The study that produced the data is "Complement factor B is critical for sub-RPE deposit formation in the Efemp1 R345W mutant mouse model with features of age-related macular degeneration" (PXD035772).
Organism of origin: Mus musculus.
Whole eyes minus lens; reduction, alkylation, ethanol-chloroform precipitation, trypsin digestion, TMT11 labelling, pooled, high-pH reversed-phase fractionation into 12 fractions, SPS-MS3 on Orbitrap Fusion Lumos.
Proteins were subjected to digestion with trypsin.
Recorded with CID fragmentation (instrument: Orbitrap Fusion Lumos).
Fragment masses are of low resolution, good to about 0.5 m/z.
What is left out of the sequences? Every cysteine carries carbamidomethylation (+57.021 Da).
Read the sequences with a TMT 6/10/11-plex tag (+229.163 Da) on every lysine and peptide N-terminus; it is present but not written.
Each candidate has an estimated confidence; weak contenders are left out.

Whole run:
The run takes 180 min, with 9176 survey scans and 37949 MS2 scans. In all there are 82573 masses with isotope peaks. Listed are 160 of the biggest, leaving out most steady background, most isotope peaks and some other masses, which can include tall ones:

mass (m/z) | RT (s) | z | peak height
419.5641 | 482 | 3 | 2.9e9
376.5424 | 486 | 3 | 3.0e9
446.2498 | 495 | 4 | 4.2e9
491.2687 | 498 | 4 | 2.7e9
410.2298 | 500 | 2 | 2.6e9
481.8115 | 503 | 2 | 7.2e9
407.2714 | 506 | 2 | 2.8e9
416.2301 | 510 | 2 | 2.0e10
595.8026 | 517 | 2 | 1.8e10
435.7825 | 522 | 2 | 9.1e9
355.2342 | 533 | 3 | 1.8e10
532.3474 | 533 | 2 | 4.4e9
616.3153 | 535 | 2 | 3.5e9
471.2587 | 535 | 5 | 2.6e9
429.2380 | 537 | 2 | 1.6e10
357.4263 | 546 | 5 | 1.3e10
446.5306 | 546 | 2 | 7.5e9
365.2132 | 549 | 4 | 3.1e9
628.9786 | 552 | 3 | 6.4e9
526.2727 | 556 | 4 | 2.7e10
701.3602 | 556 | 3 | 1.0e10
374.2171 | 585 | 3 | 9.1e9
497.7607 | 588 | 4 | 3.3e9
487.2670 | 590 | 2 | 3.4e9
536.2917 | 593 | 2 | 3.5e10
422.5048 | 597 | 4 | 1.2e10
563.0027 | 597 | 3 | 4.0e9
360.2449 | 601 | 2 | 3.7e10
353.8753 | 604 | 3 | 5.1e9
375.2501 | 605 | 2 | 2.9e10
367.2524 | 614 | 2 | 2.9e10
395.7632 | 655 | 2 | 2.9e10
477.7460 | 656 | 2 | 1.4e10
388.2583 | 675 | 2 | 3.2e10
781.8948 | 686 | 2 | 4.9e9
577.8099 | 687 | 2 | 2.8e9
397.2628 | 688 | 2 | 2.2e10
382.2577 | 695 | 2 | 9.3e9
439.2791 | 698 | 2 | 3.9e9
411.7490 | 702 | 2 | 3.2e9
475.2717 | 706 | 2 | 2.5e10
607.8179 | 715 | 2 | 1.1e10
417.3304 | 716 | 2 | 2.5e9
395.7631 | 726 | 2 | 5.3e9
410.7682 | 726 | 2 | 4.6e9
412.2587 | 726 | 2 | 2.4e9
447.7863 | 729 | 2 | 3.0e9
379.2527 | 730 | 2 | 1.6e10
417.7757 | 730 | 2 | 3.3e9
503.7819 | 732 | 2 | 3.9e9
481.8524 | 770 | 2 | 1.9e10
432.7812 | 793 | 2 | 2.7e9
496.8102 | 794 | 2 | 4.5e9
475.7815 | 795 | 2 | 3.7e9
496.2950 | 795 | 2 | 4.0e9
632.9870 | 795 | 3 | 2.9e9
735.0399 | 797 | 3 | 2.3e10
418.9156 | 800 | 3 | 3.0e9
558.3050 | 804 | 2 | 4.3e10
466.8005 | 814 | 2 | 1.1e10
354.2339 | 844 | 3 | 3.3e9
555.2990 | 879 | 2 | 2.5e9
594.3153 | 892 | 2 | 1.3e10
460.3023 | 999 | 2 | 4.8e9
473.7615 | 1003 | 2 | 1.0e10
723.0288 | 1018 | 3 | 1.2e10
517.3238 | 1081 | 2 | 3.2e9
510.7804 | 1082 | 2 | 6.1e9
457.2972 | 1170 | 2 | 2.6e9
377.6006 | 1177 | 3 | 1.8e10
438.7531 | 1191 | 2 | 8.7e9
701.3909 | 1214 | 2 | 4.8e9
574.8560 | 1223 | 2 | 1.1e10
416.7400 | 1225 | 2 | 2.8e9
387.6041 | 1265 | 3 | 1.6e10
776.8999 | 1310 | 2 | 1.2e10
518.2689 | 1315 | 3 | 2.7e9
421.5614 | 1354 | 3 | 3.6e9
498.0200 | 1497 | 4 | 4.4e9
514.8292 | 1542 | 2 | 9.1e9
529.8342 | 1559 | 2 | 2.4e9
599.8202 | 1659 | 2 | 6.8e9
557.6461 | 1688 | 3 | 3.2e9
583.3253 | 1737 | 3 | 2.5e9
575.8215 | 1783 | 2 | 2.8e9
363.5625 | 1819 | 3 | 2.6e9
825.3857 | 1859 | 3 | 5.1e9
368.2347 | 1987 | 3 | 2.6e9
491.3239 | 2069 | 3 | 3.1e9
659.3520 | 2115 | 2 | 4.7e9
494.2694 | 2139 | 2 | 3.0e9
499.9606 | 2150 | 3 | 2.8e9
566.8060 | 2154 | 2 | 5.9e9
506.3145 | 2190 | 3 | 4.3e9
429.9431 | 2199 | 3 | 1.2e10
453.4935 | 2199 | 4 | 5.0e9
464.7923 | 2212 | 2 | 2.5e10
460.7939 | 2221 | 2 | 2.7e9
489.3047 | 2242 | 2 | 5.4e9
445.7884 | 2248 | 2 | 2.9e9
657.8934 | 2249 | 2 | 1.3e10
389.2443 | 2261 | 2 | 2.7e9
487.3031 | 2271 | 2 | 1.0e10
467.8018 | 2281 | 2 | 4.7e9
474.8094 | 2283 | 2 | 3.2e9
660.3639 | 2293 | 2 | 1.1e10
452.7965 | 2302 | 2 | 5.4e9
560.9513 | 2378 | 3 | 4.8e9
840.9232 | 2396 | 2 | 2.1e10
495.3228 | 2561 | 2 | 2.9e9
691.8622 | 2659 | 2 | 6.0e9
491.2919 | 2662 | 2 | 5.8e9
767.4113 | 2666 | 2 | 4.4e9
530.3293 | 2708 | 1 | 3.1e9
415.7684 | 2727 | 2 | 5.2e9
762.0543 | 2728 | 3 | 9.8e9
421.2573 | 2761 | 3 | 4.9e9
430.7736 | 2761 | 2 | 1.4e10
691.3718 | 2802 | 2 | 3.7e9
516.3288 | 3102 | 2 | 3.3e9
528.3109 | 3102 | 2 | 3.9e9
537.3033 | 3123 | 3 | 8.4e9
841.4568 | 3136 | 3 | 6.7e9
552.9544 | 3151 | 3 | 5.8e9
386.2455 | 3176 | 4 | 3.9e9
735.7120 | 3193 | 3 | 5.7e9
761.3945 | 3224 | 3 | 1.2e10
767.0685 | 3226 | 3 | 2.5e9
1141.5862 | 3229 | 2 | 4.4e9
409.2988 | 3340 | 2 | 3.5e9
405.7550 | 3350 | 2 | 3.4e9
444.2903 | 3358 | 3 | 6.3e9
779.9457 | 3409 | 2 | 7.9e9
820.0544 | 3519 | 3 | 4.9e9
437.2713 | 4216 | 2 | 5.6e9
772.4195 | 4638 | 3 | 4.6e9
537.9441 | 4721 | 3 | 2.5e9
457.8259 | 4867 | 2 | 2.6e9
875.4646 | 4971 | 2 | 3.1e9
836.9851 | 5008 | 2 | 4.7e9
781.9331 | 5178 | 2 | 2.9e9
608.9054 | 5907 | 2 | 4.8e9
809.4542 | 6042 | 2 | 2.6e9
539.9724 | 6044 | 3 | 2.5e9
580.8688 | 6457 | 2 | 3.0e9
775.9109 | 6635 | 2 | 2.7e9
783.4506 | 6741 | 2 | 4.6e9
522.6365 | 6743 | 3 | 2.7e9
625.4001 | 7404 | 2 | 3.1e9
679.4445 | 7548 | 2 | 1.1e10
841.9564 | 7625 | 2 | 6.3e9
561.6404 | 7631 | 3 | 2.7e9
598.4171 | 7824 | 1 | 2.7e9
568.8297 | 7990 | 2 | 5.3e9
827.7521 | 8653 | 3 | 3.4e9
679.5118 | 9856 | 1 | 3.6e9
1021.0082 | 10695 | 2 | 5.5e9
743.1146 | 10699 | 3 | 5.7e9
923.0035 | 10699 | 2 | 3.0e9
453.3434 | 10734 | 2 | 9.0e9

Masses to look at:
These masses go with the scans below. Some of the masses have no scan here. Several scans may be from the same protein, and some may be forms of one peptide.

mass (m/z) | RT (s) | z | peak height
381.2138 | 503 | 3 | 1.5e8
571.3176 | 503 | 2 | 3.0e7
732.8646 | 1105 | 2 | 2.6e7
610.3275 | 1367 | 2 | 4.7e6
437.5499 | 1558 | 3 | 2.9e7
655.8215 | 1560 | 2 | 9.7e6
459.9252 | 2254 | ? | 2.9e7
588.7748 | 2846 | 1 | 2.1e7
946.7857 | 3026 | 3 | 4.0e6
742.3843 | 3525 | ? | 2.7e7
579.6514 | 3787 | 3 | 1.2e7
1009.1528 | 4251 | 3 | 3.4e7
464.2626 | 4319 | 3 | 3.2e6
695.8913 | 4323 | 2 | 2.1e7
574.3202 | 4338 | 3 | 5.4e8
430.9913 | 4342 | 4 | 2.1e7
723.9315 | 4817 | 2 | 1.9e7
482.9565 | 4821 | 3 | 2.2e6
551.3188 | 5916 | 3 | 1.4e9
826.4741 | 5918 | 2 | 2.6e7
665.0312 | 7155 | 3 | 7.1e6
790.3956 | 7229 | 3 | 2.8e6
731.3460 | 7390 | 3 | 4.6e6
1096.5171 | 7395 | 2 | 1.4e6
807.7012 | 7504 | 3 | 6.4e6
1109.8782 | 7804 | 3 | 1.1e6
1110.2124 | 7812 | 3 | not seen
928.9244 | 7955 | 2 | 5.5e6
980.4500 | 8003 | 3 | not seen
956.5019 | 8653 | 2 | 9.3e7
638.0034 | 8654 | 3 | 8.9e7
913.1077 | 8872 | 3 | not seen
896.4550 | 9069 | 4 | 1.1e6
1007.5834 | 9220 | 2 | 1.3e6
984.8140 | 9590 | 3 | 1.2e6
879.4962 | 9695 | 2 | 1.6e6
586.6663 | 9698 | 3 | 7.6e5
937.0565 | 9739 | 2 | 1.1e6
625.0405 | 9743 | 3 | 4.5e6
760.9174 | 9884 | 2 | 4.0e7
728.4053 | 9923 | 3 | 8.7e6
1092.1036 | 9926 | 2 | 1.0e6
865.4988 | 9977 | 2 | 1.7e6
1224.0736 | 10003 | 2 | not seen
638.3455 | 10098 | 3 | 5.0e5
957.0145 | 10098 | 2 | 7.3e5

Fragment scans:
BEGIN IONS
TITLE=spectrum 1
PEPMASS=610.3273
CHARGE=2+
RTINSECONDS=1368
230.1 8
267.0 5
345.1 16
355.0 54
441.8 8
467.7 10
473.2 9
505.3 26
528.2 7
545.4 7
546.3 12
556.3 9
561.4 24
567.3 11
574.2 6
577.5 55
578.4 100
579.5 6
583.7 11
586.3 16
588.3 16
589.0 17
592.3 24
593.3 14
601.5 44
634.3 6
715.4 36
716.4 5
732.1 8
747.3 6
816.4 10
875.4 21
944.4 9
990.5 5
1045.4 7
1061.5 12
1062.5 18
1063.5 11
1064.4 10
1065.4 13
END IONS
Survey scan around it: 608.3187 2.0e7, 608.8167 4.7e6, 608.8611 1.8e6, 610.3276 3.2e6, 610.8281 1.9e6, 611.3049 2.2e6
Peaks accounted for:
505.3 y(4)
634.3 y(5)
747.3 y(6)
875.4 y(7)
345.1 b(1)
473.2 b(2)
586.3 b(3)
715.4 b(4)
816.4 b(5)
944.4 b(6)
1045.4 b(7)
601.5 precursor-H2O++
716.4 b(4) iso1
Likeliest peptide: DQLETQTR
Reliability: confident
From: Myocilin (Myoc, O70624)

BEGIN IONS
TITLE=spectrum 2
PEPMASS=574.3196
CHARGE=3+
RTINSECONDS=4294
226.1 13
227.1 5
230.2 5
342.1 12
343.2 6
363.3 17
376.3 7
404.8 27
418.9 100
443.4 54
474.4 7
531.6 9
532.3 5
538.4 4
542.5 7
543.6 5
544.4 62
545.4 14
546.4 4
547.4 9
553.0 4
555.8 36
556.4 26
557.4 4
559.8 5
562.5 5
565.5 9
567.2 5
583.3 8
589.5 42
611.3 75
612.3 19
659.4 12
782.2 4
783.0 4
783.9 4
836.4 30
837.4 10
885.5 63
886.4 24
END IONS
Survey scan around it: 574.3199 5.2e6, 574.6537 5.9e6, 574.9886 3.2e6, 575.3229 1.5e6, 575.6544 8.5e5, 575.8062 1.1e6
Peaks accounted for:
376.3 y(1)
544.4 y(3)
659.4 y(4)
885.5 y(6)
443.4 y(6)++
555.8 y(8)++
343.2 b(1)
474.4 b(2)
611.3 b(3)
836.4 b(5)
418.9 b(5)++
531.6 b(7)++
589.5 b(8)++
583.3 a(3)
545.4 y(3) iso1
612.3 b(3) iso1
837.4 b(5) iso1
886.4 y(6) iso1
Likeliest peptide: LMHPQPEDPAK
Reliability: confident
From: S-arrestin (Sag, P20443)

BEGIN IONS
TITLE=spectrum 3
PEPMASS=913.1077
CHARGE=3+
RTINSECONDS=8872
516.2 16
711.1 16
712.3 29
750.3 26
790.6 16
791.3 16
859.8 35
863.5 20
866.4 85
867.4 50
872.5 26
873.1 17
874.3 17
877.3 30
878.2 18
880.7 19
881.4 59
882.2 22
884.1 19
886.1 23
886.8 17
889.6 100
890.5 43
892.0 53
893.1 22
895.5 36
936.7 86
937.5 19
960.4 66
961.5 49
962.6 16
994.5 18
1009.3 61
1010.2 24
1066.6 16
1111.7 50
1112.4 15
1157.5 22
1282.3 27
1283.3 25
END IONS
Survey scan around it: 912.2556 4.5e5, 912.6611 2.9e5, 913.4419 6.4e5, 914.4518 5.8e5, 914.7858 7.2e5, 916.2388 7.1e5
Peaks accounted for:
516.2 y(4)
866.4 y(8)
1157.5 y(10)
889.6 y(15)++
750.3 b(4)
960.4 b(6)
872.5 b(12)++
936.7 b(13)++
1111.7 b(17)++
1282.3 b(20)++
863.5 b(12)-H2O++
994.5 y(9) or y(17)++
867.4 y(8) iso1
961.5 b(6) iso1
Likeliest peptide: VNFCPLPPEHCYQPPGVPEDR
Reliability: probable
From: Thyroid receptor-interacting protein 6 (Trip6, Q9Z1Y4)

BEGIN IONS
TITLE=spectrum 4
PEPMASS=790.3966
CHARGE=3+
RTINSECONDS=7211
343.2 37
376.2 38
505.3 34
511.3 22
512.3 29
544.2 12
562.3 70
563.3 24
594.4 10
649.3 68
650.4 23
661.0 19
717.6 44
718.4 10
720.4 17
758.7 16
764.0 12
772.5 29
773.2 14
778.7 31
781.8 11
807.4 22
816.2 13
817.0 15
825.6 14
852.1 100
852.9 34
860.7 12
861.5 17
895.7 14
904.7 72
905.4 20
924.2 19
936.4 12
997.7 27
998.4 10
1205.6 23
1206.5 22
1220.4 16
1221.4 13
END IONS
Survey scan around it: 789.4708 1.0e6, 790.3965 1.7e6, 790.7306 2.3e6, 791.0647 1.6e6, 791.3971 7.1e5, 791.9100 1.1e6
Peaks accounted for:
376.2 y(1)
505.3 y(2)
562.3 y(3)
649.3 y(4)
720.4 y(5)
807.4 y(6)
936.4 y(7)
343.2 b(1)
1205.6 b(9)
661.0 b(10)++
717.6 b(11)++
781.8 b(12)++
825.6 b(13)++
904.7 b(15)++
997.7 b(17)++
594.4 b(9)-H2O++
852.1 b(14)-H2O++
563.3 y(3) iso1
650.4 y(4) iso1
1206.5 b(9) iso1
Likeliest peptide: LPM(ox)GSQCSVDLESASGEK
Reliability: confident
From: Tenascin (Tnc, Q80YX1)

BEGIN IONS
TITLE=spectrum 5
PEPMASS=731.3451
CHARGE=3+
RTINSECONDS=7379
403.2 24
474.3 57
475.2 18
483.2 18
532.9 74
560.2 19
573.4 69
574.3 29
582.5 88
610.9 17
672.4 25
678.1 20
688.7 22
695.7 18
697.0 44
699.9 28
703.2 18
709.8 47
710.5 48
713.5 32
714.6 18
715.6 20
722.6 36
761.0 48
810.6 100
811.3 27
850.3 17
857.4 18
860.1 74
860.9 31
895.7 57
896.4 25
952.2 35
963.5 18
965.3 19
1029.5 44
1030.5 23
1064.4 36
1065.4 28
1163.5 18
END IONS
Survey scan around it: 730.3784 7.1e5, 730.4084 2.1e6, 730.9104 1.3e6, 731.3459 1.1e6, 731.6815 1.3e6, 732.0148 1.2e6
Peaks accounted for:
403.2 y(3)
474.3 y(4)
573.4 y(5)
672.4 y(6)
857.4 y(9)
1029.5 y(11)
850.3 b(6)
965.3 b(7)
483.2 b(7)++
1064.4 b(8)
1163.5 b(9)
610.9 b(10)++
697.0 b(12)++
761.0 b(14)++
810.6 b(15)++
860.1 b(16)++
895.7 b(17)++
952.2 b(18)++
703.2 b(5)-H2O
475.2 y(4) iso1
574.3 y(5) iso1
1030.5 y(11) iso1
1065.4 b(8) iso1
Likeliest peptide: CGGCGEDVVGDGAGVVALDR
Reliability: probable
From: Thyroid receptor-interacting protein 6 (Trip6, Q9Z1Y4)

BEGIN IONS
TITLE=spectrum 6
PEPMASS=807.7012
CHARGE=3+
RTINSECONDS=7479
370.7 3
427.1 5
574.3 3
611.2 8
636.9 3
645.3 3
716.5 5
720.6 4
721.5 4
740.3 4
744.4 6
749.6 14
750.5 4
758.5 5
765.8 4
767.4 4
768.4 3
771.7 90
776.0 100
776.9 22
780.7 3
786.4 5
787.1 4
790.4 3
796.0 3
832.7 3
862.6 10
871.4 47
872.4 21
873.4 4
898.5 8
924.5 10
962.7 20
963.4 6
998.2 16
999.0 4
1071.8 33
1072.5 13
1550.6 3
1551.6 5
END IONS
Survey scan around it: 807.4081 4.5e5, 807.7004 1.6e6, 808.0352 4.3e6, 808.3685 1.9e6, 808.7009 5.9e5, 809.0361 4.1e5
Peaks accounted for:
427.1 y(3)
1550.6 y(13)
776.0 y(13)++
832.7 y(14)++
574.3 b(3)
758.5 b(5)
871.4 b(6)
749.6 b(11)++
862.6 b(13)++
962.7 b(15)++
998.2 b(16)++
1071.8 b(17)++
924.5 y(8) or y(16)++
872.4 b(6) iso1
Likeliest peptide: DDNPSLPPFERPEAEAM(ox)CT
Reliability: probable
From: Albumin (Alb, P07724)

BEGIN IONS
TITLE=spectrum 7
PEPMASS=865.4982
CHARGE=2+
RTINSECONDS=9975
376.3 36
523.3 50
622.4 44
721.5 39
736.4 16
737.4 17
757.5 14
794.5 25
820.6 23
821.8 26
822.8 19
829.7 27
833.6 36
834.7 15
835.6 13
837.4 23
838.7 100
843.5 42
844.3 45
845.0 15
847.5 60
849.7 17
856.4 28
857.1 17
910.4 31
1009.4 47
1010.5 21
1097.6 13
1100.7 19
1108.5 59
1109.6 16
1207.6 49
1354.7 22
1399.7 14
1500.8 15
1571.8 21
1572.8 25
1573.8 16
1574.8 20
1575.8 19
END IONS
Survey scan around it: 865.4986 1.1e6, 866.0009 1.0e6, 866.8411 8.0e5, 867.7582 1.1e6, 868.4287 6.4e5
Peaks accounted for:
376.3 y(1)
523.3 y(2)
622.4 y(3)
721.5 y(4)
820.6 y(5)
1097.6 y(7)
1399.7 y(10)
910.4 b(6)
1009.4 b(7)
1108.5 b(8)
1207.6 b(9)
1354.7 b(10)
856.4 precursor-H2O++
1010.5 b(7) iso1
1109.6 b(8) iso1
Likeliest peptide: TTNSSW(kyn)VVVFK
Reliability: probable
From: Phosphatidylinositol-binding clathrin assembly protein (Picalm, Q7M6Y3)

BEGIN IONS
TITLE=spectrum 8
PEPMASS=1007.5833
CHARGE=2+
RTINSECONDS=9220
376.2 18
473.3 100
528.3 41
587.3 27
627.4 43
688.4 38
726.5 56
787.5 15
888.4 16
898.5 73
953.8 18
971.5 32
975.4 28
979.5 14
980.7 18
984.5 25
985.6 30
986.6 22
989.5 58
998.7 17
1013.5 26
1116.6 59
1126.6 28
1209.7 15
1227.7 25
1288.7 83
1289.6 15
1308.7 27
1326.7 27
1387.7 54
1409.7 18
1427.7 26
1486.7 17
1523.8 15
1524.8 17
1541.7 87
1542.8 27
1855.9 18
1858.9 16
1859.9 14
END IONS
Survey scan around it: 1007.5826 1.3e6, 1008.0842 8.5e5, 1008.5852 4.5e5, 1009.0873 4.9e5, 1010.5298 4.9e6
Peaks accounted for:
376.2 y(1)
473.3 y(2)
587.3 y(3)
688.4 y(4)
787.5 y(5)
888.4 y(6)
1116.6 y(8)
1288.7 y(10)
1387.7 y(11)
1486.7 y(12)
528.3 b(3)
627.4 b(4)
726.5 b(5)
898.5 b(7)
1013.5 b(8)
1126.6 b(9)
1227.7 b(10)
1326.7 b(11)
1427.7 b(12)
1541.7 b(13)
984.5 y(7)-NH3
1209.7 b(10)-H2O
1308.7 b(11)-H2O
1409.7 b(12)-H2O
1523.8 b(13)-H2O
1524.8 b(13)-NH3
998.7 precursor-H2O++
1289.6 y(10) iso1
1542.8 b(13) iso1
Likeliest peptide: GIQVVGDDLTVTNPK
Reliability: confident
From: Alpha-enolase (Eno1, P17182)

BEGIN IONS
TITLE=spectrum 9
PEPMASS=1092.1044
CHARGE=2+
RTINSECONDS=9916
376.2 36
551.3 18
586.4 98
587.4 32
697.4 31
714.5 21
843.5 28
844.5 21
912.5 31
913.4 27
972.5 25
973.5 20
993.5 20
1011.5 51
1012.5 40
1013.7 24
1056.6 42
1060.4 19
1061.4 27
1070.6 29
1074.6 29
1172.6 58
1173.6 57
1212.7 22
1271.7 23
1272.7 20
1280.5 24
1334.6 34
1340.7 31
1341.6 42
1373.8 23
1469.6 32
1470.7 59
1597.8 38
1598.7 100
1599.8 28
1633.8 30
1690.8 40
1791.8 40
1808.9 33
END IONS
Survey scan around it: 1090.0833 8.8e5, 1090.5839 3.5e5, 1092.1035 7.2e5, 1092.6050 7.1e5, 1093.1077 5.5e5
Peaks accounted for:
376.2 y(1)
586.4 y(3)
714.5 y(4)
843.5 y(5)
972.5 y(6)
1172.6 y(8)
1271.7 y(9)
551.3 b(3)
912.5 b(6)
1011.5 b(7)
1340.7 b(10)
1469.6 b(11)
1597.8 b(12)
697.4 y(4)-NH3
993.5 b(7)-H2O
1070.6 a(8)
587.4 y(3) iso1
1012.5 b(7) iso1
1272.7 y(9) iso1
Likeliest peptide: YTGPYTVSLEEQPLK
Reliability: confident
From: Desmoglein-3 (Dsg3, O35902)

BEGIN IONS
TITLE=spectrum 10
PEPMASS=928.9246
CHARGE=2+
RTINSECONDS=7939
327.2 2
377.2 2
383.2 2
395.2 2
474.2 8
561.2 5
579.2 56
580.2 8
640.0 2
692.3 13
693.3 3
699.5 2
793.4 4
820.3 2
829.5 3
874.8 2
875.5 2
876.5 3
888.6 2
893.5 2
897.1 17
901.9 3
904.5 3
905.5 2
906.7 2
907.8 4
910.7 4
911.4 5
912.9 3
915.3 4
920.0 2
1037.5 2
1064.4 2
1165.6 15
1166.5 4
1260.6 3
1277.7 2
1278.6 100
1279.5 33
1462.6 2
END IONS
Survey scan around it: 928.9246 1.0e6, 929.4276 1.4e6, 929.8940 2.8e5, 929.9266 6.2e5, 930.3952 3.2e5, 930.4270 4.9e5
Peaks accounted for:
395.2 y(3)
579.2 y(5)
820.3 y(7)
1064.4 y(9)
1278.6 y(11)
793.4 b(5)
1037.5 b(7)
904.5 b(6)-H2O
692.3 y(6) or b(4)
1165.6 b(8) or y(10)
920.0 precursor-H2O++
580.2 y(5) iso1
905.5 b(6)-H2O iso1
1279.5 y(11) iso1
Likeliest peptide: YADLTEDQLPSCES
Reliability: confident
From: Phosphoglycerate mutase 1 (Pgam1, Q9DBJ1)

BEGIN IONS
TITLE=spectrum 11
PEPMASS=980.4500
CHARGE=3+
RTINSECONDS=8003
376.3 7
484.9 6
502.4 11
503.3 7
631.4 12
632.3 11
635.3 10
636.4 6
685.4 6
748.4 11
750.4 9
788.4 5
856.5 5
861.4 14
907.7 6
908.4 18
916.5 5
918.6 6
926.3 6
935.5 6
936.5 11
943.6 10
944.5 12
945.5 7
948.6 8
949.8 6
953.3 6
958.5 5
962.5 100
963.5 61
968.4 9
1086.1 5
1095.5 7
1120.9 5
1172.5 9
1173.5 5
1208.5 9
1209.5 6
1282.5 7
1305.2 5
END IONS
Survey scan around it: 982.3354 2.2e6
Peaks accounted for:
376.3 y(1)
685.4 y(4)
856.5 y(6)
943.6 y(7)
1172.5 y(9)
635.3 b(3)
750.4 b(4)
935.5 b(6)
1095.5 b(7)
1208.5 b(8)
1086.1 y(18)-H2O++
861.4 b(5)-NH3
1173.5 y(9) iso1
1209.5 b(8) iso1
Likeliest peptide: EEFDQGCLCLADVDNSGNGHDK with an M+1 precursor
Reliability: probable
From: Protein PTHB1 (Bbs9, Q811G0)

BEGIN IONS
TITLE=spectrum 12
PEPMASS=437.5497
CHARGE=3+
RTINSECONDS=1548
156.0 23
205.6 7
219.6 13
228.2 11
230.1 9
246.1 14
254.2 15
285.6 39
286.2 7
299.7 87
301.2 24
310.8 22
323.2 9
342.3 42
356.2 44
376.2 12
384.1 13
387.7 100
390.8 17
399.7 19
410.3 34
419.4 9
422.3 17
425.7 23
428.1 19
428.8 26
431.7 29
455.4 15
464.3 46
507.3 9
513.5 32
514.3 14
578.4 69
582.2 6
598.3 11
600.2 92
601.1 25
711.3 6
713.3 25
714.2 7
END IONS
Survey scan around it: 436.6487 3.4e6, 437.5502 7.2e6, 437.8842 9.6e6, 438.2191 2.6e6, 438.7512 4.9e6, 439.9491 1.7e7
Peaks accounted for:
156.0 y(1)
384.1 y(3)
600.2 y(5)
713.3 y(6)
301.2 b(1)
219.6 b(2)++
598.3 b(3)
299.7 b(3)++
711.3 b(4)
356.2 b(4)++
399.7 b(5)++
464.3 b(6)++
513.5 b(7)++
578.4 b(8)++
582.2 y(5)-H2O
428.1 y(7)-H2O++
390.8 b(5)-H2O++
455.4 b(6)-H2O++
410.3 a(2)
431.7 precursor-H2O+++
601.1 y(5) iso1
714.2 y(6) iso1
Likeliest peptide: AHCLSEVEH
Reliability: confident
From: Albumin (Alb, P07724)

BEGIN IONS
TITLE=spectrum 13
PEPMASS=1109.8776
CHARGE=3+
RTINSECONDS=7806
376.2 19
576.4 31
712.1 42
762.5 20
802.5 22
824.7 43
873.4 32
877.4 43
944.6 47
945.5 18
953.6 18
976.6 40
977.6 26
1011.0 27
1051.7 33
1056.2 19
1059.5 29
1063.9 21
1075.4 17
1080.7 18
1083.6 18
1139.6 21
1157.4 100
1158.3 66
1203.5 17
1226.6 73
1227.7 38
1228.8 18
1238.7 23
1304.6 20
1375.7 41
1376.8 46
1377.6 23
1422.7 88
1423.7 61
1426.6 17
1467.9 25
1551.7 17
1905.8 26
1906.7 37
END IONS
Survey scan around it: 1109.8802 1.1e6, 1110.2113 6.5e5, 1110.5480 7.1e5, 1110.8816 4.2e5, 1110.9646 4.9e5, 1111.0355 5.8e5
Peaks accounted for:
376.2 y(1)
576.4 y(3)
762.5 y(5)
877.4 y(6)
976.6 y(7)
1139.6 y(8)
1226.6 y(9)
1422.7 y(11)
712.1 y(11)++
1551.7 y(12)
802.5 b(6)
873.4 b(7)
1059.5 b(9)
1203.5 b(11)
1304.6 b(12)
1375.7 b(13)
824.7 b(16)++
1905.8 b(18)
953.6 b(18)++
1051.7 b(20)++
1376.8 b(26)++
1467.9 b(28)-H2O++
944.6 b(8) or b(18)-H2O++
977.6 y(7) iso1
1227.7 y(9) iso1
1423.7 y(11) iso1
1906.7 b(18) iso1
Likeliest peptide: STGQQAAADGSTASNAEEPVSYVDGESLK
Reliability: confident
From: MORC family CW-type zinc finger protein 3 (Morc3, F7BJB9)

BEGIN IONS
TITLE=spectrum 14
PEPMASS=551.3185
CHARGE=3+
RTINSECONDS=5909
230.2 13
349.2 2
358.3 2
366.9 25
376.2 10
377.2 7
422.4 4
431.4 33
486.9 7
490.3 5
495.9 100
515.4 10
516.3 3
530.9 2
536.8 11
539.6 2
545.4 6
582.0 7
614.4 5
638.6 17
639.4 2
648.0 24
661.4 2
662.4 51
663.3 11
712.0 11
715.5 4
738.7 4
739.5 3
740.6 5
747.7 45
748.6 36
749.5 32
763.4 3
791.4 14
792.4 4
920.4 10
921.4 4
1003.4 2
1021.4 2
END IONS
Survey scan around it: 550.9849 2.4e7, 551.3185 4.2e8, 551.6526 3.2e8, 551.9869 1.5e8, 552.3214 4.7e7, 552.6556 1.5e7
Peaks accounted for:
376.2 y(1)
366.9 y(4)++
431.4 y(5)++
495.9 y(6)++
582.0 y(8)++
638.6 y(9)++
377.2 b(1)
490.3 b(2)
662.4 b(4)
791.4 b(5)
920.4 b(6)
1021.4 b(7)
358.3 y(1)-H2O
515.4 y(2)-NH3
614.4 y(3)-NH3
715.5 y(4)-NH3
422.4 y(5)-H2O++
486.9 y(6)-H2O++
349.2 a(1)
516.3 y(2)-NH3 iso1
663.3 b(4) iso1
792.4 b(5) iso1
921.4 b(6) iso1
Likeliest peptide: FLGDEETVRK
Reliability: confident
From: Phosphoglycerate mutase 1 (Pgam1, Q9DBJ1) (or a close relative)

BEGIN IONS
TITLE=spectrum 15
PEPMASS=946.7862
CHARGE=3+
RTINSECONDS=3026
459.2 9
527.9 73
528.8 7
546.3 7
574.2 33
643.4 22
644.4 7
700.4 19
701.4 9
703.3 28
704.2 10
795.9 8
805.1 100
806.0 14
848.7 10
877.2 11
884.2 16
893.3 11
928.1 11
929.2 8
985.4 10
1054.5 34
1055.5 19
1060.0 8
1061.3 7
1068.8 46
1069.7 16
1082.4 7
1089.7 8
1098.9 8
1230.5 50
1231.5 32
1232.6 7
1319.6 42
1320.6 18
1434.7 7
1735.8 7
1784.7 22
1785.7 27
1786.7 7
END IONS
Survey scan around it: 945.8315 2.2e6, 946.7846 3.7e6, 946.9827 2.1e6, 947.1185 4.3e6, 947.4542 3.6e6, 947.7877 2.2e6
Peaks accounted for:
546.3 y(3)
643.4 y(4)
700.4 y(5)
1054.5 y(9)
527.9 y(9)++
805.1 y(15)++
848.7 y(16)++
877.2 y(17)++
1068.8 y(21)++
574.2 b(4)
703.3 b(5)
985.4 b(8)
1230.5 b(11)
1784.7 b(17)
893.3 b(17)++
1098.9 b(22)++
795.9 y(15)-H2O++
1735.8 y(17)-NH3
1089.7 b(22)-H2O++
644.4 y(4) iso1
701.4 y(5) iso1
704.2 b(5) iso1
1055.5 y(9) iso1
1231.5 b(11) iso1
1785.7 b(17) iso1
Likeliest peptide: GDDGEPGQTGSP(ox)GPTGEP(ox)GPSGPP(ox)GK
Reliability: unlikely
From: Collagen alpha-1(V) chain (Col5a1, O88207), if the peptide is right

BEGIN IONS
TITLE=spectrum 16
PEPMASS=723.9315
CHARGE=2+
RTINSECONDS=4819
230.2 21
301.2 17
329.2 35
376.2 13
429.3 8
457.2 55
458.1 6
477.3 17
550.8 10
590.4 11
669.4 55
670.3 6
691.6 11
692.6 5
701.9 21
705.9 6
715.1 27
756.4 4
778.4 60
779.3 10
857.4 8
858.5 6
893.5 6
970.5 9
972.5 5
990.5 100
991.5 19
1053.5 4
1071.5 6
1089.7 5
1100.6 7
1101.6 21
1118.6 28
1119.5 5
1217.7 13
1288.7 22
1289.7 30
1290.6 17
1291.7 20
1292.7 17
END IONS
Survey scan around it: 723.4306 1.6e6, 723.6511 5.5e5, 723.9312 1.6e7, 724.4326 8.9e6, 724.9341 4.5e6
Peaks accounted for:
376.2 y(1)
477.3 y(2)
590.4 y(3)
691.6 y(4)
778.4 y(5)
893.5 y(6)
990.5 y(7)
1118.6 y(8)
329.2 b(1)
457.2 b(2)
669.4 b(4)
756.4 b(5)
857.4 b(6)
970.5 b(7)
1071.5 b(8)
972.5 y(7)-H2O
1100.6 y(8)-H2O
1101.6 y(8)-NH3
550.8 y(8)-H2O++
1053.5 b(8)-H2O
301.2 a(1)
429.3 a(2)
715.1 precursor-H2O++
458.1 b(2) iso1
670.3 b(4) iso1
692.6 y(4) iso1
779.3 y(5) iso1
991.5 y(7) iso1
1119.5 y(8) iso1
Likeliest peptide: VQPN(deam)STLTK
Reliability: confident
From: S-arrestin (Sag, P20443)

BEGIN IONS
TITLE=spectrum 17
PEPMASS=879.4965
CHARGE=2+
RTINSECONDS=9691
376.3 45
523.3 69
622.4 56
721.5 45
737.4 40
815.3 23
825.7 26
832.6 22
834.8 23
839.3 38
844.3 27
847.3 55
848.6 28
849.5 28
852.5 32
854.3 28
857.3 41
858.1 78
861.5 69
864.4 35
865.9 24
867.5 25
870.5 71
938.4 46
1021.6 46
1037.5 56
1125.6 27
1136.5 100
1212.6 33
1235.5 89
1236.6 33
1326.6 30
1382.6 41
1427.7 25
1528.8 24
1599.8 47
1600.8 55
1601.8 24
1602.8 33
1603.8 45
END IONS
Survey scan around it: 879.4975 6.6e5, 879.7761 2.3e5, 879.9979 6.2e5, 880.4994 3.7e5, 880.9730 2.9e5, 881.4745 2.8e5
Against scan 7, the neutral mass is about 28.00 Da heavier. Recurring here: that scan's y(1), y(2), y(3) and y(4). Shifted by that mass: that scan's b(6) to 938.4, b(7) to 1037.5, b(8) to 1136.5, b(9) to 1235.5, b(10) to 1382.6.
Peaks accounted for:
376.3 y(1)
523.3 y(2)
622.4 y(3)
721.5 y(4)
1125.6 y(7)
1212.6 y(8)
1326.6 y(9)
1427.7 y(10)
938.4 b(6)
1037.5 b(7)
1136.5 b(8)
1235.5 b(9)
1382.6 b(10)
870.5 precursor-H2O++
1236.6 b(9) iso1
Likeliest peptide: TTNSSW(diox)VVVFK
Reliability: probable
From: Phosphatidylinositol-binding clathrin assembly protein (Picalm, Q7M6Y3)

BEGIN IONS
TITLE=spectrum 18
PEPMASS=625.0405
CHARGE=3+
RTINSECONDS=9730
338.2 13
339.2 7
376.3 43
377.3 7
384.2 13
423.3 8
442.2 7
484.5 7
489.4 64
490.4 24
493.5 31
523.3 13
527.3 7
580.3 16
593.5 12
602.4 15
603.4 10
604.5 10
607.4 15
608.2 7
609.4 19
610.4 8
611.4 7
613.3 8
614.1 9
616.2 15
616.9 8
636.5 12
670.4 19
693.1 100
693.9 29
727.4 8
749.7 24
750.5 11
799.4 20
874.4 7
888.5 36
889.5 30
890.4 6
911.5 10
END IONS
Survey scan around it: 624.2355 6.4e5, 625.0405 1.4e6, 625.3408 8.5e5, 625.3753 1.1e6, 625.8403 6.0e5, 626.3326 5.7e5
Peaks accounted for:
376.3 y(1)
489.4 y(2)
602.4 y(3)
607.4 y(9)++
636.5 b(10)++
693.1 b(11)++
749.7 b(12)++
493.5 y(7)++ or b(7)++
888.5 b(6) or y(6)
377.3 y(1) iso1
490.4 y(2) iso1
Likeliest peptide: SELTEVPASQILK
Reliability: probable
From: Myocilin (Myoc, O70624)

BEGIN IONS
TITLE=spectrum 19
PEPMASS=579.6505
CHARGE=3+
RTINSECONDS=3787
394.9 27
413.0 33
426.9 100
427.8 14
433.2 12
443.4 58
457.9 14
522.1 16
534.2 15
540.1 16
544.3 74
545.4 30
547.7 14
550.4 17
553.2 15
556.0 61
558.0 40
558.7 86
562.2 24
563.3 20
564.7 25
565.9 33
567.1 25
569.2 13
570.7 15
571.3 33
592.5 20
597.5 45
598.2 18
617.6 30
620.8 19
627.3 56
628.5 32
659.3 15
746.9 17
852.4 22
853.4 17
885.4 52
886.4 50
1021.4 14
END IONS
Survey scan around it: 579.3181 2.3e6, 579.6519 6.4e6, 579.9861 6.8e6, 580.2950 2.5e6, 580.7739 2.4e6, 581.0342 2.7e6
Compared with scan 2, the neutral mass is about 15.99 Da heavier. Shared peaks include scan 2's y(3), y(4), y(6), y(6)++ and y(8)++. Moved by the same mass, divided by the ion's charge: scan 2's b(3) to 627.3, b(5) to 852.4, b(5)++ to 426.9, b(7)++ to 540.1, b(8)++ to 597.5.
Peaks accounted for:
544.3 y(3)
659.3 y(4)
394.9 y(5)++
885.4 y(6)
443.4 y(6)++
556.0 y(8)++
627.3 b(3)
852.4 b(5)
426.9 b(5)++
540.1 b(7)++
597.5 b(8)++
545.4 y(3) iso1
Likeliest peptide: LM(ox)HPQPEDPAK
Reliability: probable
From: S-arrestin (Sag, P20443)

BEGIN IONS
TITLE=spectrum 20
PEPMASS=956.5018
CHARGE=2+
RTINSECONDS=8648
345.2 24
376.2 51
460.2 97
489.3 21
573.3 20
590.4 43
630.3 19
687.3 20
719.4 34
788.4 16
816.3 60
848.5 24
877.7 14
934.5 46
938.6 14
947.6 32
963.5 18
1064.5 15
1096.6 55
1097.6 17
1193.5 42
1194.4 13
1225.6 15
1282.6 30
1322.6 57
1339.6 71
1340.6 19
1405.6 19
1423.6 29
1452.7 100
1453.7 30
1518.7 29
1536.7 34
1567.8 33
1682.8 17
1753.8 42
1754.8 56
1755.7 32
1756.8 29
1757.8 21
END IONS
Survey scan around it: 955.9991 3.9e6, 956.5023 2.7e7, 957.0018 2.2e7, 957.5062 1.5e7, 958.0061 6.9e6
Peaks accounted for:
376.2 y(1)
489.3 y(2)
590.4 y(3)
719.4 y(4)
848.5 y(5)
1096.6 y(7)
1225.6 y(8)
1282.6 y(9)
1339.6 y(10)
1452.7 y(11)
1567.8 y(12)
345.2 b(1)
460.2 b(2)
573.3 b(3)
630.3 b(4)
687.3 b(5)
816.3 b(6)
963.5 b(7)
1064.5 b(8)
1193.5 b(9)
1322.6 b(10)
1423.6 b(11)
1536.7 b(12)
1405.6 b(11)-H2O
1518.7 b(12)-H2O
788.4 a(6)
947.6 precursor-H2O++
1097.6 y(7) iso1
1194.4 b(9) iso1
1340.6 y(10) iso1
1453.7 y(11) iso1
Likeliest peptide: DDLGGEFTEETIK
Reliability: confident
From: Collagen alpha-1(V) chain (Col5a1, O88207)

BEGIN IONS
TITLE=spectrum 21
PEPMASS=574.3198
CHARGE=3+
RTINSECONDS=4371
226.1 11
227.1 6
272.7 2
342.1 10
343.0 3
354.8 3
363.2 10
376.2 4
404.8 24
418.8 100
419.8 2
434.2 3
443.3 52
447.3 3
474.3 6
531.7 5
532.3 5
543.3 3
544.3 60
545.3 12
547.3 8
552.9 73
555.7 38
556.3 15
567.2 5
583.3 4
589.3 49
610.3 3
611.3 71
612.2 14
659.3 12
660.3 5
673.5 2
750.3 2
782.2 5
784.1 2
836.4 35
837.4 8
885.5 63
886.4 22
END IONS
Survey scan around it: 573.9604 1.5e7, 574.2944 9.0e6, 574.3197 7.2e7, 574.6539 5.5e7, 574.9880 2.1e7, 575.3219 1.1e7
Same precursor as scan 2. Recurring here: that scan's b(7)++, b(8)++, y(1), y(3), y(4), y(6), y(6)++ and y(8)++.
Peaks accounted for:
376.2 y(1)
447.3 y(2)
544.3 y(3)
272.7 y(3)++
659.3 y(4)
885.5 y(6)
443.3 y(6)++
555.7 y(8)++
474.3 b(2)
611.3 b(3)
354.8 b(4)++
836.4 b(5)
418.8 b(5)++
531.7 b(7)++
589.3 b(8)++
673.5 b(10)++
434.2 y(6)-H2O++
583.3 a(3)
545.3 y(3) iso1
612.2 b(3) iso1
660.3 y(4) iso1
837.4 b(5) iso1
886.4 y(6) iso1
Likeliest peptide: LMHPQPEDPAK
Reliability: confident
From: S-arrestin (Sag, P20443)

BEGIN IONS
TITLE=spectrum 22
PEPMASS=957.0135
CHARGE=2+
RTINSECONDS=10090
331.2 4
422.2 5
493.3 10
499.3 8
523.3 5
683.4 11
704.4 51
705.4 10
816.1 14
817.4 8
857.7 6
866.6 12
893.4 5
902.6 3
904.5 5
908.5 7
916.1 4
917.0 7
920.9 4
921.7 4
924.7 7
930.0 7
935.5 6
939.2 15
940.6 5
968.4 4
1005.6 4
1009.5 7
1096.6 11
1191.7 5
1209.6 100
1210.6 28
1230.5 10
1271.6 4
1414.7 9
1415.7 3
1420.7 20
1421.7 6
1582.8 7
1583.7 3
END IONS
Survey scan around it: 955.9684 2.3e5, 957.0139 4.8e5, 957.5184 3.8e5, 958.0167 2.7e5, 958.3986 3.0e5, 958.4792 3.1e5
Peaks accounted for:
493.3 y(4)
704.4 y(6)
817.4 y(7)
904.5 y(8)
1005.6 y(9)
1230.5 y(11)
1414.7 y(13)
1582.8 y(15)
331.2 b(1)
499.3 b(3)
683.4 b(5)
908.5 b(7)
1009.5 b(8)
1096.6 b(9)
1209.6 b(10)
1420.7 b(12)
1191.7 b(10)-H2O
705.4 y(6) iso1
1210.6 b(10) iso1
1415.7 y(13) iso1
1421.7 b(12) iso1
1583.7 y(15) iso1
Likeliest peptide: TPAPSPQTSLPNPITY
Reliability: confident
From: NADH dehydrogenase [ubiquinone] 1 beta subcomplex subunit 10 (Ndufb10, Q9DCS9)

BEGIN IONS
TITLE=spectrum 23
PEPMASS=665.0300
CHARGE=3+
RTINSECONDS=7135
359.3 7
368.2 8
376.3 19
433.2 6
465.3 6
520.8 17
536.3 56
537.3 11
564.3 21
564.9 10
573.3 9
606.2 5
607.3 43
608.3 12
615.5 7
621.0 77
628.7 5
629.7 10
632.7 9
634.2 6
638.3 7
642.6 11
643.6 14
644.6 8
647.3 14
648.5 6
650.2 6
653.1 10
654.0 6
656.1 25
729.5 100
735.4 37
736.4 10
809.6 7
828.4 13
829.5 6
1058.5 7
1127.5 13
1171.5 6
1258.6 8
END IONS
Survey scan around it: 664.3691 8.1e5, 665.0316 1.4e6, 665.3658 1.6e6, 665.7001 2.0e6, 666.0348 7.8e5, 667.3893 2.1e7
Peaks accounted for:
376.3 y(1)
536.3 y(2)
607.3 y(3)
735.4 y(4)
368.2 y(4)++
632.7 y(9)++
828.4 b(6)
465.3 b(7)++
1058.5 b(8)
573.3 b(9)++
1258.6 b(10)
629.7 b(10)++
729.5 b(12)++
809.6 b(13)++
359.3 y(1)-NH3
520.8 b(8)-H2O++
1127.5 b(9)-H2O
564.3 b(9)-H2O++
621.0 b(10)-H2O++
537.3 y(2) iso1
608.3 y(3) iso1
736.4 y(4) iso1
829.5 b(6) iso1
Likeliest peptide: NQIGSVTESLQACK
Reliability: likely
Close rivals: NQIGSVTESIQACK, unlikely
The I/L forms fit the peaks equally well.
From: Alpha-enolase (Eno1, P17182) (or a close relative)

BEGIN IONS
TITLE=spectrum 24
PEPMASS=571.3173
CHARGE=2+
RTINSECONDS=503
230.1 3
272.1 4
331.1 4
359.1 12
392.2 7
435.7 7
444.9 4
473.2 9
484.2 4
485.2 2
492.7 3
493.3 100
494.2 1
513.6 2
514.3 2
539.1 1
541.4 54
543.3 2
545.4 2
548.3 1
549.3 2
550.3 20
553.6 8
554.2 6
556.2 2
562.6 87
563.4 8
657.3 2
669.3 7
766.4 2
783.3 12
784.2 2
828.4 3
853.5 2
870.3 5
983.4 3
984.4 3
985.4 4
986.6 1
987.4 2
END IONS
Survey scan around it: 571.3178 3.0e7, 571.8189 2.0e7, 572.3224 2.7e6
Peaks accounted for:
272.1 y(2)
669.3 y(6)
783.3 y(7)
392.2 y(7)++
359.1 b(1)
473.2 b(2)
657.3 b(4)
870.3 b(6)
435.7 b(6)++
484.2 b(7)++
554.2 y(5)-H2O
331.1 a(1)
562.6 precursor-H2O++
784.2 y(7) iso1
Likeliest peptide: ENPSGRPR
Reliability: probable
From: Myocilin (Myoc, O70624)

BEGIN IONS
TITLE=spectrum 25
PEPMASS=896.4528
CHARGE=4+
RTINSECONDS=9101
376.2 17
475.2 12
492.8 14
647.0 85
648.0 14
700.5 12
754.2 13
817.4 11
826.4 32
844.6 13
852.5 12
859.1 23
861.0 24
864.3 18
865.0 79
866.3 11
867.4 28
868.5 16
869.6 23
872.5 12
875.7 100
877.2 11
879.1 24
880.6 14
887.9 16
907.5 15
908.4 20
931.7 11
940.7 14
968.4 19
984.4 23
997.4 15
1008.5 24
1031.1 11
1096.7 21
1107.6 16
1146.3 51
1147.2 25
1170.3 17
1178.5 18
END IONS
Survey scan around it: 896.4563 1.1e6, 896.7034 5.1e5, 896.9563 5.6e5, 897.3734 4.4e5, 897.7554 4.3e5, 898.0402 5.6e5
Peaks accounted for:
376.2 y(1)
475.2 y(2)
1008.5 y(7)
1107.6 y(8)
861.0 y(13)++
1146.3 y(18)++
647.0 b(6)++
867.4 b(10)++
1096.7 b(14)++
1170.3 b(15)++
826.4 b(16)+++
940.7 b(19)+++
Likeliest peptide: W(diox)KQPFDPENTEEAEFHVDESTTVK
Reliability: likely
From: Alpha-1-antitrypsin 1-4 (Serpina1d, Q00897), if the peptide is right

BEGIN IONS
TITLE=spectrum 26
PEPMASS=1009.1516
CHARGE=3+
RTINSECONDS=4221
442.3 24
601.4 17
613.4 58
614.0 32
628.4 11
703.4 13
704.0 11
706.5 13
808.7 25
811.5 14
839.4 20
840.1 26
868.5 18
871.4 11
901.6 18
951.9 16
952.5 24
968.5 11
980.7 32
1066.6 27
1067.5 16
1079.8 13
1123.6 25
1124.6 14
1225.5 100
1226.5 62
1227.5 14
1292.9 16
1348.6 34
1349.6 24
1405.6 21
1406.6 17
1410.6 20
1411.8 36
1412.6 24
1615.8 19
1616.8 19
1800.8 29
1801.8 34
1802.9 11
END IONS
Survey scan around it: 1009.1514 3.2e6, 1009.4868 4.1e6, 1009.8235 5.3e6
Peaks accounted for:
442.3 y(4)
628.4 y(6)
871.4 y(9)
1225.5 y(13)
613.4 y(13)++
1410.6 y(15)
839.4 y(18)++
951.9 y(20)++
980.7 y(21)++
1079.8 y(23)++
601.4 b(4)
868.5 b(7)
1066.6 b(9)
1123.6 b(10)
1348.6 b(12)
1405.6 b(13)
703.4 b(13)++
1615.8 b(15)
808.7 b(15)++
1800.8 b(17)
1292.9 b(26)++
1067.5 b(9) iso1
1124.6 b(10) iso1
1226.5 y(13) iso1
1349.6 b(12) iso1
1406.6 b(13) iso1
1616.8 b(15) iso1
1801.8 b(17) iso1
Likeliest peptide: GEQGPP(ox)GPTGPQGPIGQP(ox)GPSGADGEP(ox)GPR
Reliability: unlikely
From: Collagen alpha-1(V) chain (Col5a1, O88207), if the peptide is right

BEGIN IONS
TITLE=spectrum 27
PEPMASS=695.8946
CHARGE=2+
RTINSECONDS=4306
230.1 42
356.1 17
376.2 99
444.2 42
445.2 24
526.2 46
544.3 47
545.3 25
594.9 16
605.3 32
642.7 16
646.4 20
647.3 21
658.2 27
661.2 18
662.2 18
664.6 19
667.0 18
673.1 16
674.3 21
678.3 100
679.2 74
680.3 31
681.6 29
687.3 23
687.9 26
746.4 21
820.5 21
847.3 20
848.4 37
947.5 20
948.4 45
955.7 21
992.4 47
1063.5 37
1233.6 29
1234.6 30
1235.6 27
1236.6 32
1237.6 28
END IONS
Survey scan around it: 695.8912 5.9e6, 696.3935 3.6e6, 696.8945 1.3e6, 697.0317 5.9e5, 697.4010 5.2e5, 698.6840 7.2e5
Peaks accounted for:
376.2 y(1)
544.3 y(3)
658.2 y(4)
947.5 y(7)
444.2 b(2)
646.4 b(4)
847.3 b(6)
526.2 y(3)-H2O
Likeliest peptide: VDMASNPAK
Reliability: probable
From: Tenascin (Tnc, Q80YX1)

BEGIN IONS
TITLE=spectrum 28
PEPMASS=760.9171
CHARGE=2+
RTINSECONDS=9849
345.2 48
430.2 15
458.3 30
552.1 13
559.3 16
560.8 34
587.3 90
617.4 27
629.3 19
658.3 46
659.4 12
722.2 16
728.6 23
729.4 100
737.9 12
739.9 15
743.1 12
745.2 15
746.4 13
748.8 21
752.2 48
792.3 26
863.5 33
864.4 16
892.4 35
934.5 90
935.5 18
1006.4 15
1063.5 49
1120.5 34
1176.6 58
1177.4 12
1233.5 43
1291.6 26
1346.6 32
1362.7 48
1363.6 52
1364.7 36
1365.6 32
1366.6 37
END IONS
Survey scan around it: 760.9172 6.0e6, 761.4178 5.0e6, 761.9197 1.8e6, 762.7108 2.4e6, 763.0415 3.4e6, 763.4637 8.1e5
Peaks accounted for:
629.3 y(5)
792.3 y(6)
863.5 y(7)
934.5 y(8)
1063.5 y(9)
1176.6 y(10)
345.2 b(1)
458.3 b(2)
587.3 b(3)
658.3 b(4)
729.4 b(5)
892.4 b(6)
1006.4 b(7)
1120.5 b(8)
1233.5 b(9)
1346.6 b(10)
430.2 a(2)
559.3 a(3)
752.2 precursor-H2O++
659.4 b(4) iso1
864.4 y(7) iso1
935.5 y(8) iso1
1177.4 y(10) iso1
Likeliest peptide: DLEAAYNNLLR
Reliability: confident
From: Myocilin (Myoc, O70624)

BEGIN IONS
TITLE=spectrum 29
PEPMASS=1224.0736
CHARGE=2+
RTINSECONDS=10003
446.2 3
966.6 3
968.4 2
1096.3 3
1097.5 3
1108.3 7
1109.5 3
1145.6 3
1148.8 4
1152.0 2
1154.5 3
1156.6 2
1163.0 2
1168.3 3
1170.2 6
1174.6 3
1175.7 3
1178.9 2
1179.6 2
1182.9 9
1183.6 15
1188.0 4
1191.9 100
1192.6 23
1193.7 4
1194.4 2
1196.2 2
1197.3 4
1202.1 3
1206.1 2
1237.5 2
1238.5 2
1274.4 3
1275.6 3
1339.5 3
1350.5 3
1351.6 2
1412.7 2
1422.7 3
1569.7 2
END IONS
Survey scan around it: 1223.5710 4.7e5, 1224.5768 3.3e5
Peaks accounted for:
446.2 y(4)
1238.5 y(11)
1422.7 y(13)
1569.7 y(14)
1096.3 b(7)
1192.6 b(8)-NH3
1193.7 b(8)-NH3 iso1
Likeliest peptide: EM(ox)EENFALEAANYEDTIGR
Reliability: likely
Close rivals: EM(ox)EENFALEAANYQDTIGR with an M+1 precursor, unlikely
More than one peptide fits the precursor and some of the fragments.
From: Vimentin (Vim, P20152) (or a close relative), if the peptide is right

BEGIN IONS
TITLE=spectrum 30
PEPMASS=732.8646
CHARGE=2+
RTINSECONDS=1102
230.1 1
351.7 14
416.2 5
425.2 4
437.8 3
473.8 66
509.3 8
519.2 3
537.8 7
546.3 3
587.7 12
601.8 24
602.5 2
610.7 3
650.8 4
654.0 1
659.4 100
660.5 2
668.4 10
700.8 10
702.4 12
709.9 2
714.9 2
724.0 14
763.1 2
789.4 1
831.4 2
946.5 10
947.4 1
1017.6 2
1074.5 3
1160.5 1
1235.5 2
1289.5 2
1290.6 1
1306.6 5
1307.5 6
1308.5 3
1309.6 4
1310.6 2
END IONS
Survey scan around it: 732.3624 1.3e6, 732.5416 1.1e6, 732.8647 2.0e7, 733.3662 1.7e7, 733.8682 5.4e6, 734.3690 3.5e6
Peaks accounted for:
519.2 y(5)
763.1 y(7)
702.4 b(2)
946.5 b(4)
473.8 b(4)++
1017.6 b(5)
509.3 b(5)++
1074.5 b(6)
537.8 b(6)++
601.8 b(7)++
659.4 b(8)++
724.0 precursor-H2O++
947.4 b(4) iso1
Likeliest peptide: KDEDAGQDE
Reliability: confident
From: S-arrestin (Sag, P20443)

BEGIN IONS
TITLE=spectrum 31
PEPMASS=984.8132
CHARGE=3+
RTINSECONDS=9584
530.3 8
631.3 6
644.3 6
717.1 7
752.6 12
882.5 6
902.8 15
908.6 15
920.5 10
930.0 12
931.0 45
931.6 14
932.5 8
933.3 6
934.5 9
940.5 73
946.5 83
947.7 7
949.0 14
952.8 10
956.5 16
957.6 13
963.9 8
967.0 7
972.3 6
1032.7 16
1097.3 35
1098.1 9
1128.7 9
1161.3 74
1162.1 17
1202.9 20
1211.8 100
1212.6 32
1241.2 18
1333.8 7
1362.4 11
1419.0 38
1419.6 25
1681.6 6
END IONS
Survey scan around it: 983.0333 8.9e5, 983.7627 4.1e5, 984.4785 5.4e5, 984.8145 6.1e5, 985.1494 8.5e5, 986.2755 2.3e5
Peaks accounted for:
530.3 y(5)
631.3 y(6)
717.1 b(11)++
752.6 b(12)++
1032.7 b(18)++
1097.3 b(19)++
1161.3 b(21)++
1211.8 b(22)++
1333.8 b(24)++
1362.4 b(25)++
1419.0 b(26)++
967.0 b(17)-H2O++
1202.9 b(22)-H2O++
Likeliest peptide: FLQGRPSQDSSAGSDTSLEGATPM(ox)GLP with an M+1 precursor
Reliability: possible
Close rivals: FLQGRPSQDSSAGSDTSLEGATP(ox)MGLP with an M+1 precursor, unlikely
These differ only in where the modification sits.
From: NAD(+) hydrolase SARM1 (Sarm1, Q6PDS3)

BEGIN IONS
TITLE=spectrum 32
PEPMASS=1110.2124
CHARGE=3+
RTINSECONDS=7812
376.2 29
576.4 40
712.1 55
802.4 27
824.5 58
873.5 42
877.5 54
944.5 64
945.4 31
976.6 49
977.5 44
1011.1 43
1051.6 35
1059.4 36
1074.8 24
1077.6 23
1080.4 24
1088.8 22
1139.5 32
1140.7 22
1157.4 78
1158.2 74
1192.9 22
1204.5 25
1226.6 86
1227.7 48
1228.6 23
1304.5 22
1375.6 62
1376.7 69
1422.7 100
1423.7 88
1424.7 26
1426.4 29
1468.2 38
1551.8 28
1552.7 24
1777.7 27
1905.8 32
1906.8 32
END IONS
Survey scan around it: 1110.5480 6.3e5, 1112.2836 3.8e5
Peaks accounted for:
376.2 y(1)
576.4 y(3)
877.5 y(6)
976.6 y(7)
1139.5 y(8)
1226.6 y(9)
1422.7 y(11)
712.1 y(11)++
1551.8 y(12)
1192.9 y(21)++
802.4 b(6)
873.5 b(7)
1059.4 b(9)
1304.5 b(12)
1375.6 b(13)
824.5 b(16)++
1905.8 b(18)
1051.6 b(20)++
1376.7 b(26)++
944.5 b(8) or b(18)-H2O++
1140.7 y(8) iso1
1227.7 y(9) iso1
1423.7 y(11) iso1
1552.7 y(12) iso1
1906.8 b(18) iso1
Likeliest peptide: STGQQAAADGSTASNAEEPVSYVDGESLK with an M+1 precursor
Reliability: probable
From: MORC family CW-type zinc finger protein 3 (Morc3, F7BJB9)

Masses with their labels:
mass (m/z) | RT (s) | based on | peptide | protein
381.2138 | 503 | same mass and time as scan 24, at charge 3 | ENPSGRPR | Myoc
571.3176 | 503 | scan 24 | ENPSGRPR | Myoc
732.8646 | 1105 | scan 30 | KDEDAGQDE | Sag
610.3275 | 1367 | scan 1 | DQLETQTR | Myoc
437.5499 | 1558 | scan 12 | AHCLSEVEH | Alb
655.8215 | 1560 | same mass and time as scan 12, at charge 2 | AHCLSEVEH | Alb
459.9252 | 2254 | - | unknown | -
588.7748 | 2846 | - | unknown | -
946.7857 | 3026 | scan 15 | GDDGEPGQTGSP(ox)GPTGEP(ox)GPSGPP(ox)GK (only a guess) | Col5a1, if the peptide is right
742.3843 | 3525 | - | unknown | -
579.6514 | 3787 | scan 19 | LM(ox)HPQPEDPAK | Sag
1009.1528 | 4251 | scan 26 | GEQGPP(ox)GPTGPQGPIGQP(ox)GPSGADGEP(ox)GPR (only a guess) | Col5a1, if the peptide is right
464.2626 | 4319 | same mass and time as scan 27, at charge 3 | VDMASNPAK | Tnc
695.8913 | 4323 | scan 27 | VDMASNPAK | Tnc
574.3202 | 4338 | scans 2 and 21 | LMHPQPEDPAK | Sag
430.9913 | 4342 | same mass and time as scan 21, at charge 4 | LMHPQPEDPAK | Sag
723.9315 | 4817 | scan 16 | VQPN(deam)STLTK | Sag
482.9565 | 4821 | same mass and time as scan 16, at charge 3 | VQPN(deam)STLTK | Sag
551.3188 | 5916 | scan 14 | FLGDEETVRK | Pgam1 (or a close relative)
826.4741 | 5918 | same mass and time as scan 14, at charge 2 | FLGDEETVRK | Pgam1 (or a close relative)
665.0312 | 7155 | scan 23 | NQIGSVTESLQACK (I or L uncertain) | Eno1 (or a close relative)
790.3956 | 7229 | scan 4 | LPM(ox)GSQCSVDLESASGEK | Tnc
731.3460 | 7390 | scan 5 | CGGCGEDVVGDGAGVVALDR | Trip6
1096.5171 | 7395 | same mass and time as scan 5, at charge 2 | CGGCGEDVVGDGAGVVALDR | Trip6
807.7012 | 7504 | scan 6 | DDNPSLPPFERPEAEAM(ox)CT | Alb
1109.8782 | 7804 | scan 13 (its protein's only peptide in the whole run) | STGQQAAADGSTASNAEEPVSYVDGESLK | Morc3 (rests on one peptide)
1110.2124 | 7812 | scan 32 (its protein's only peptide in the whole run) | STGQQAAADGSTASNAEEPVSYVDGESLK with an M+1 precursor | Morc3 (rests on one peptide)
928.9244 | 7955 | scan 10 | YADLTEDQLPSCES | Pgam1
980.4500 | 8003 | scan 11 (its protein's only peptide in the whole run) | EEFDQGCLCLADVDNSGNGHDK with an M+1 precursor | Bbs9 (rests on one peptide)
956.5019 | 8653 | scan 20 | DDLGGEFTEETIK | Col5a1
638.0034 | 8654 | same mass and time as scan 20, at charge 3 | DDLGGEFTEETIK | Col5a1
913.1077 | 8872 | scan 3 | VNFCPLPPEHCYQPPGVPEDR | Trip6
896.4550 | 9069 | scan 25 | W(diox)KQPFDPENTEEAEFHVDESTTVK (uncertain) | Serpina1d, if the peptide is right
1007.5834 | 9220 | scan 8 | GIQVVGDDLTVTNPK | Eno1
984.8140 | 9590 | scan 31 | FLQGRPSQDSSAGSDTSLEGATPM(ox)GLP with an M+1 precursor (site uncertain) | Sarm1
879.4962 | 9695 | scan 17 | TTNSSW(diox)VVVFK | Picalm
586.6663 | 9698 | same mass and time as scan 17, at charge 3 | TTNSSW(diox)VVVFK | Picalm
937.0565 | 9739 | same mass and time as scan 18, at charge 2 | SELTEVPASQILK | Myoc
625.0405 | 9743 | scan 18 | SELTEVPASQILK | Myoc
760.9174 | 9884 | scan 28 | DLEAAYNNLLR | Myoc
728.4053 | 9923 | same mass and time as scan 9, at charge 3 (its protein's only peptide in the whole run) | YTGPYTVSLEEQPLK | Dsg3 (rests on one peptide)
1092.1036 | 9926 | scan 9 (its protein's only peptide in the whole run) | YTGPYTVSLEEQPLK | Dsg3 (rests on one peptide)
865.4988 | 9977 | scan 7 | TTNSSW(kyn)VVVFK | Picalm
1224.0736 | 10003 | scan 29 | EM(ox)EENFALEAANYEDTIGR (uncertain) | Vim (or a close relative), if the peptide is right
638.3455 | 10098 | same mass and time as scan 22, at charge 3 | TPAPSPQTSLPNPITY | Ndufb10
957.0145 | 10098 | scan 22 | TPAPSPQTSLPNPITY | Ndufb10

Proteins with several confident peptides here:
- Scans 1, 18, 24 and 28: 4 peptides of Myocilin (Myoc, O70624). These scans cover residues 115-133 and 203-223 of its 490 residues.
- Scans 2, 16, 19, 21 and 30: 3 peptides of S-arrestin (Sag, P20443). These scans cover residues 269-277, 356-366 and 395-403 of its 403 residues.
- Scans 3 and 5: 2 peptides of Thyroid receptor-interacting protein 6 (Trip6, Q9Z1Y4). These scans cover residues 44-64 and 283-302 of its 480 residues.
- Scans 4 and 27: 2 peptides of Tenascin (Tnc, Q80YX1). These scans cover residues 58-75 and 878-886 of its 2110 residues.
- Scans 6 and 12: 2 peptides of Albumin (Alb, P07724). These scans cover residues 131-149 and 311-319 of its 608 residues.
- Scans 8 and 23: 2 peptides of Alpha-enolase (Eno1, P17182). These scans cover residues 312-326 and 345-358 of its 434 residues. 1 of the peptides could also come from a close relative.
- Scans 10 and 14: 2 peptides of Phosphoglycerate mutase 1 (Pgam1, Q9DBJ1). These scans cover residues 142-155 and 232-241 of its 254 residues. 1 of the peptides could also come from a close relative.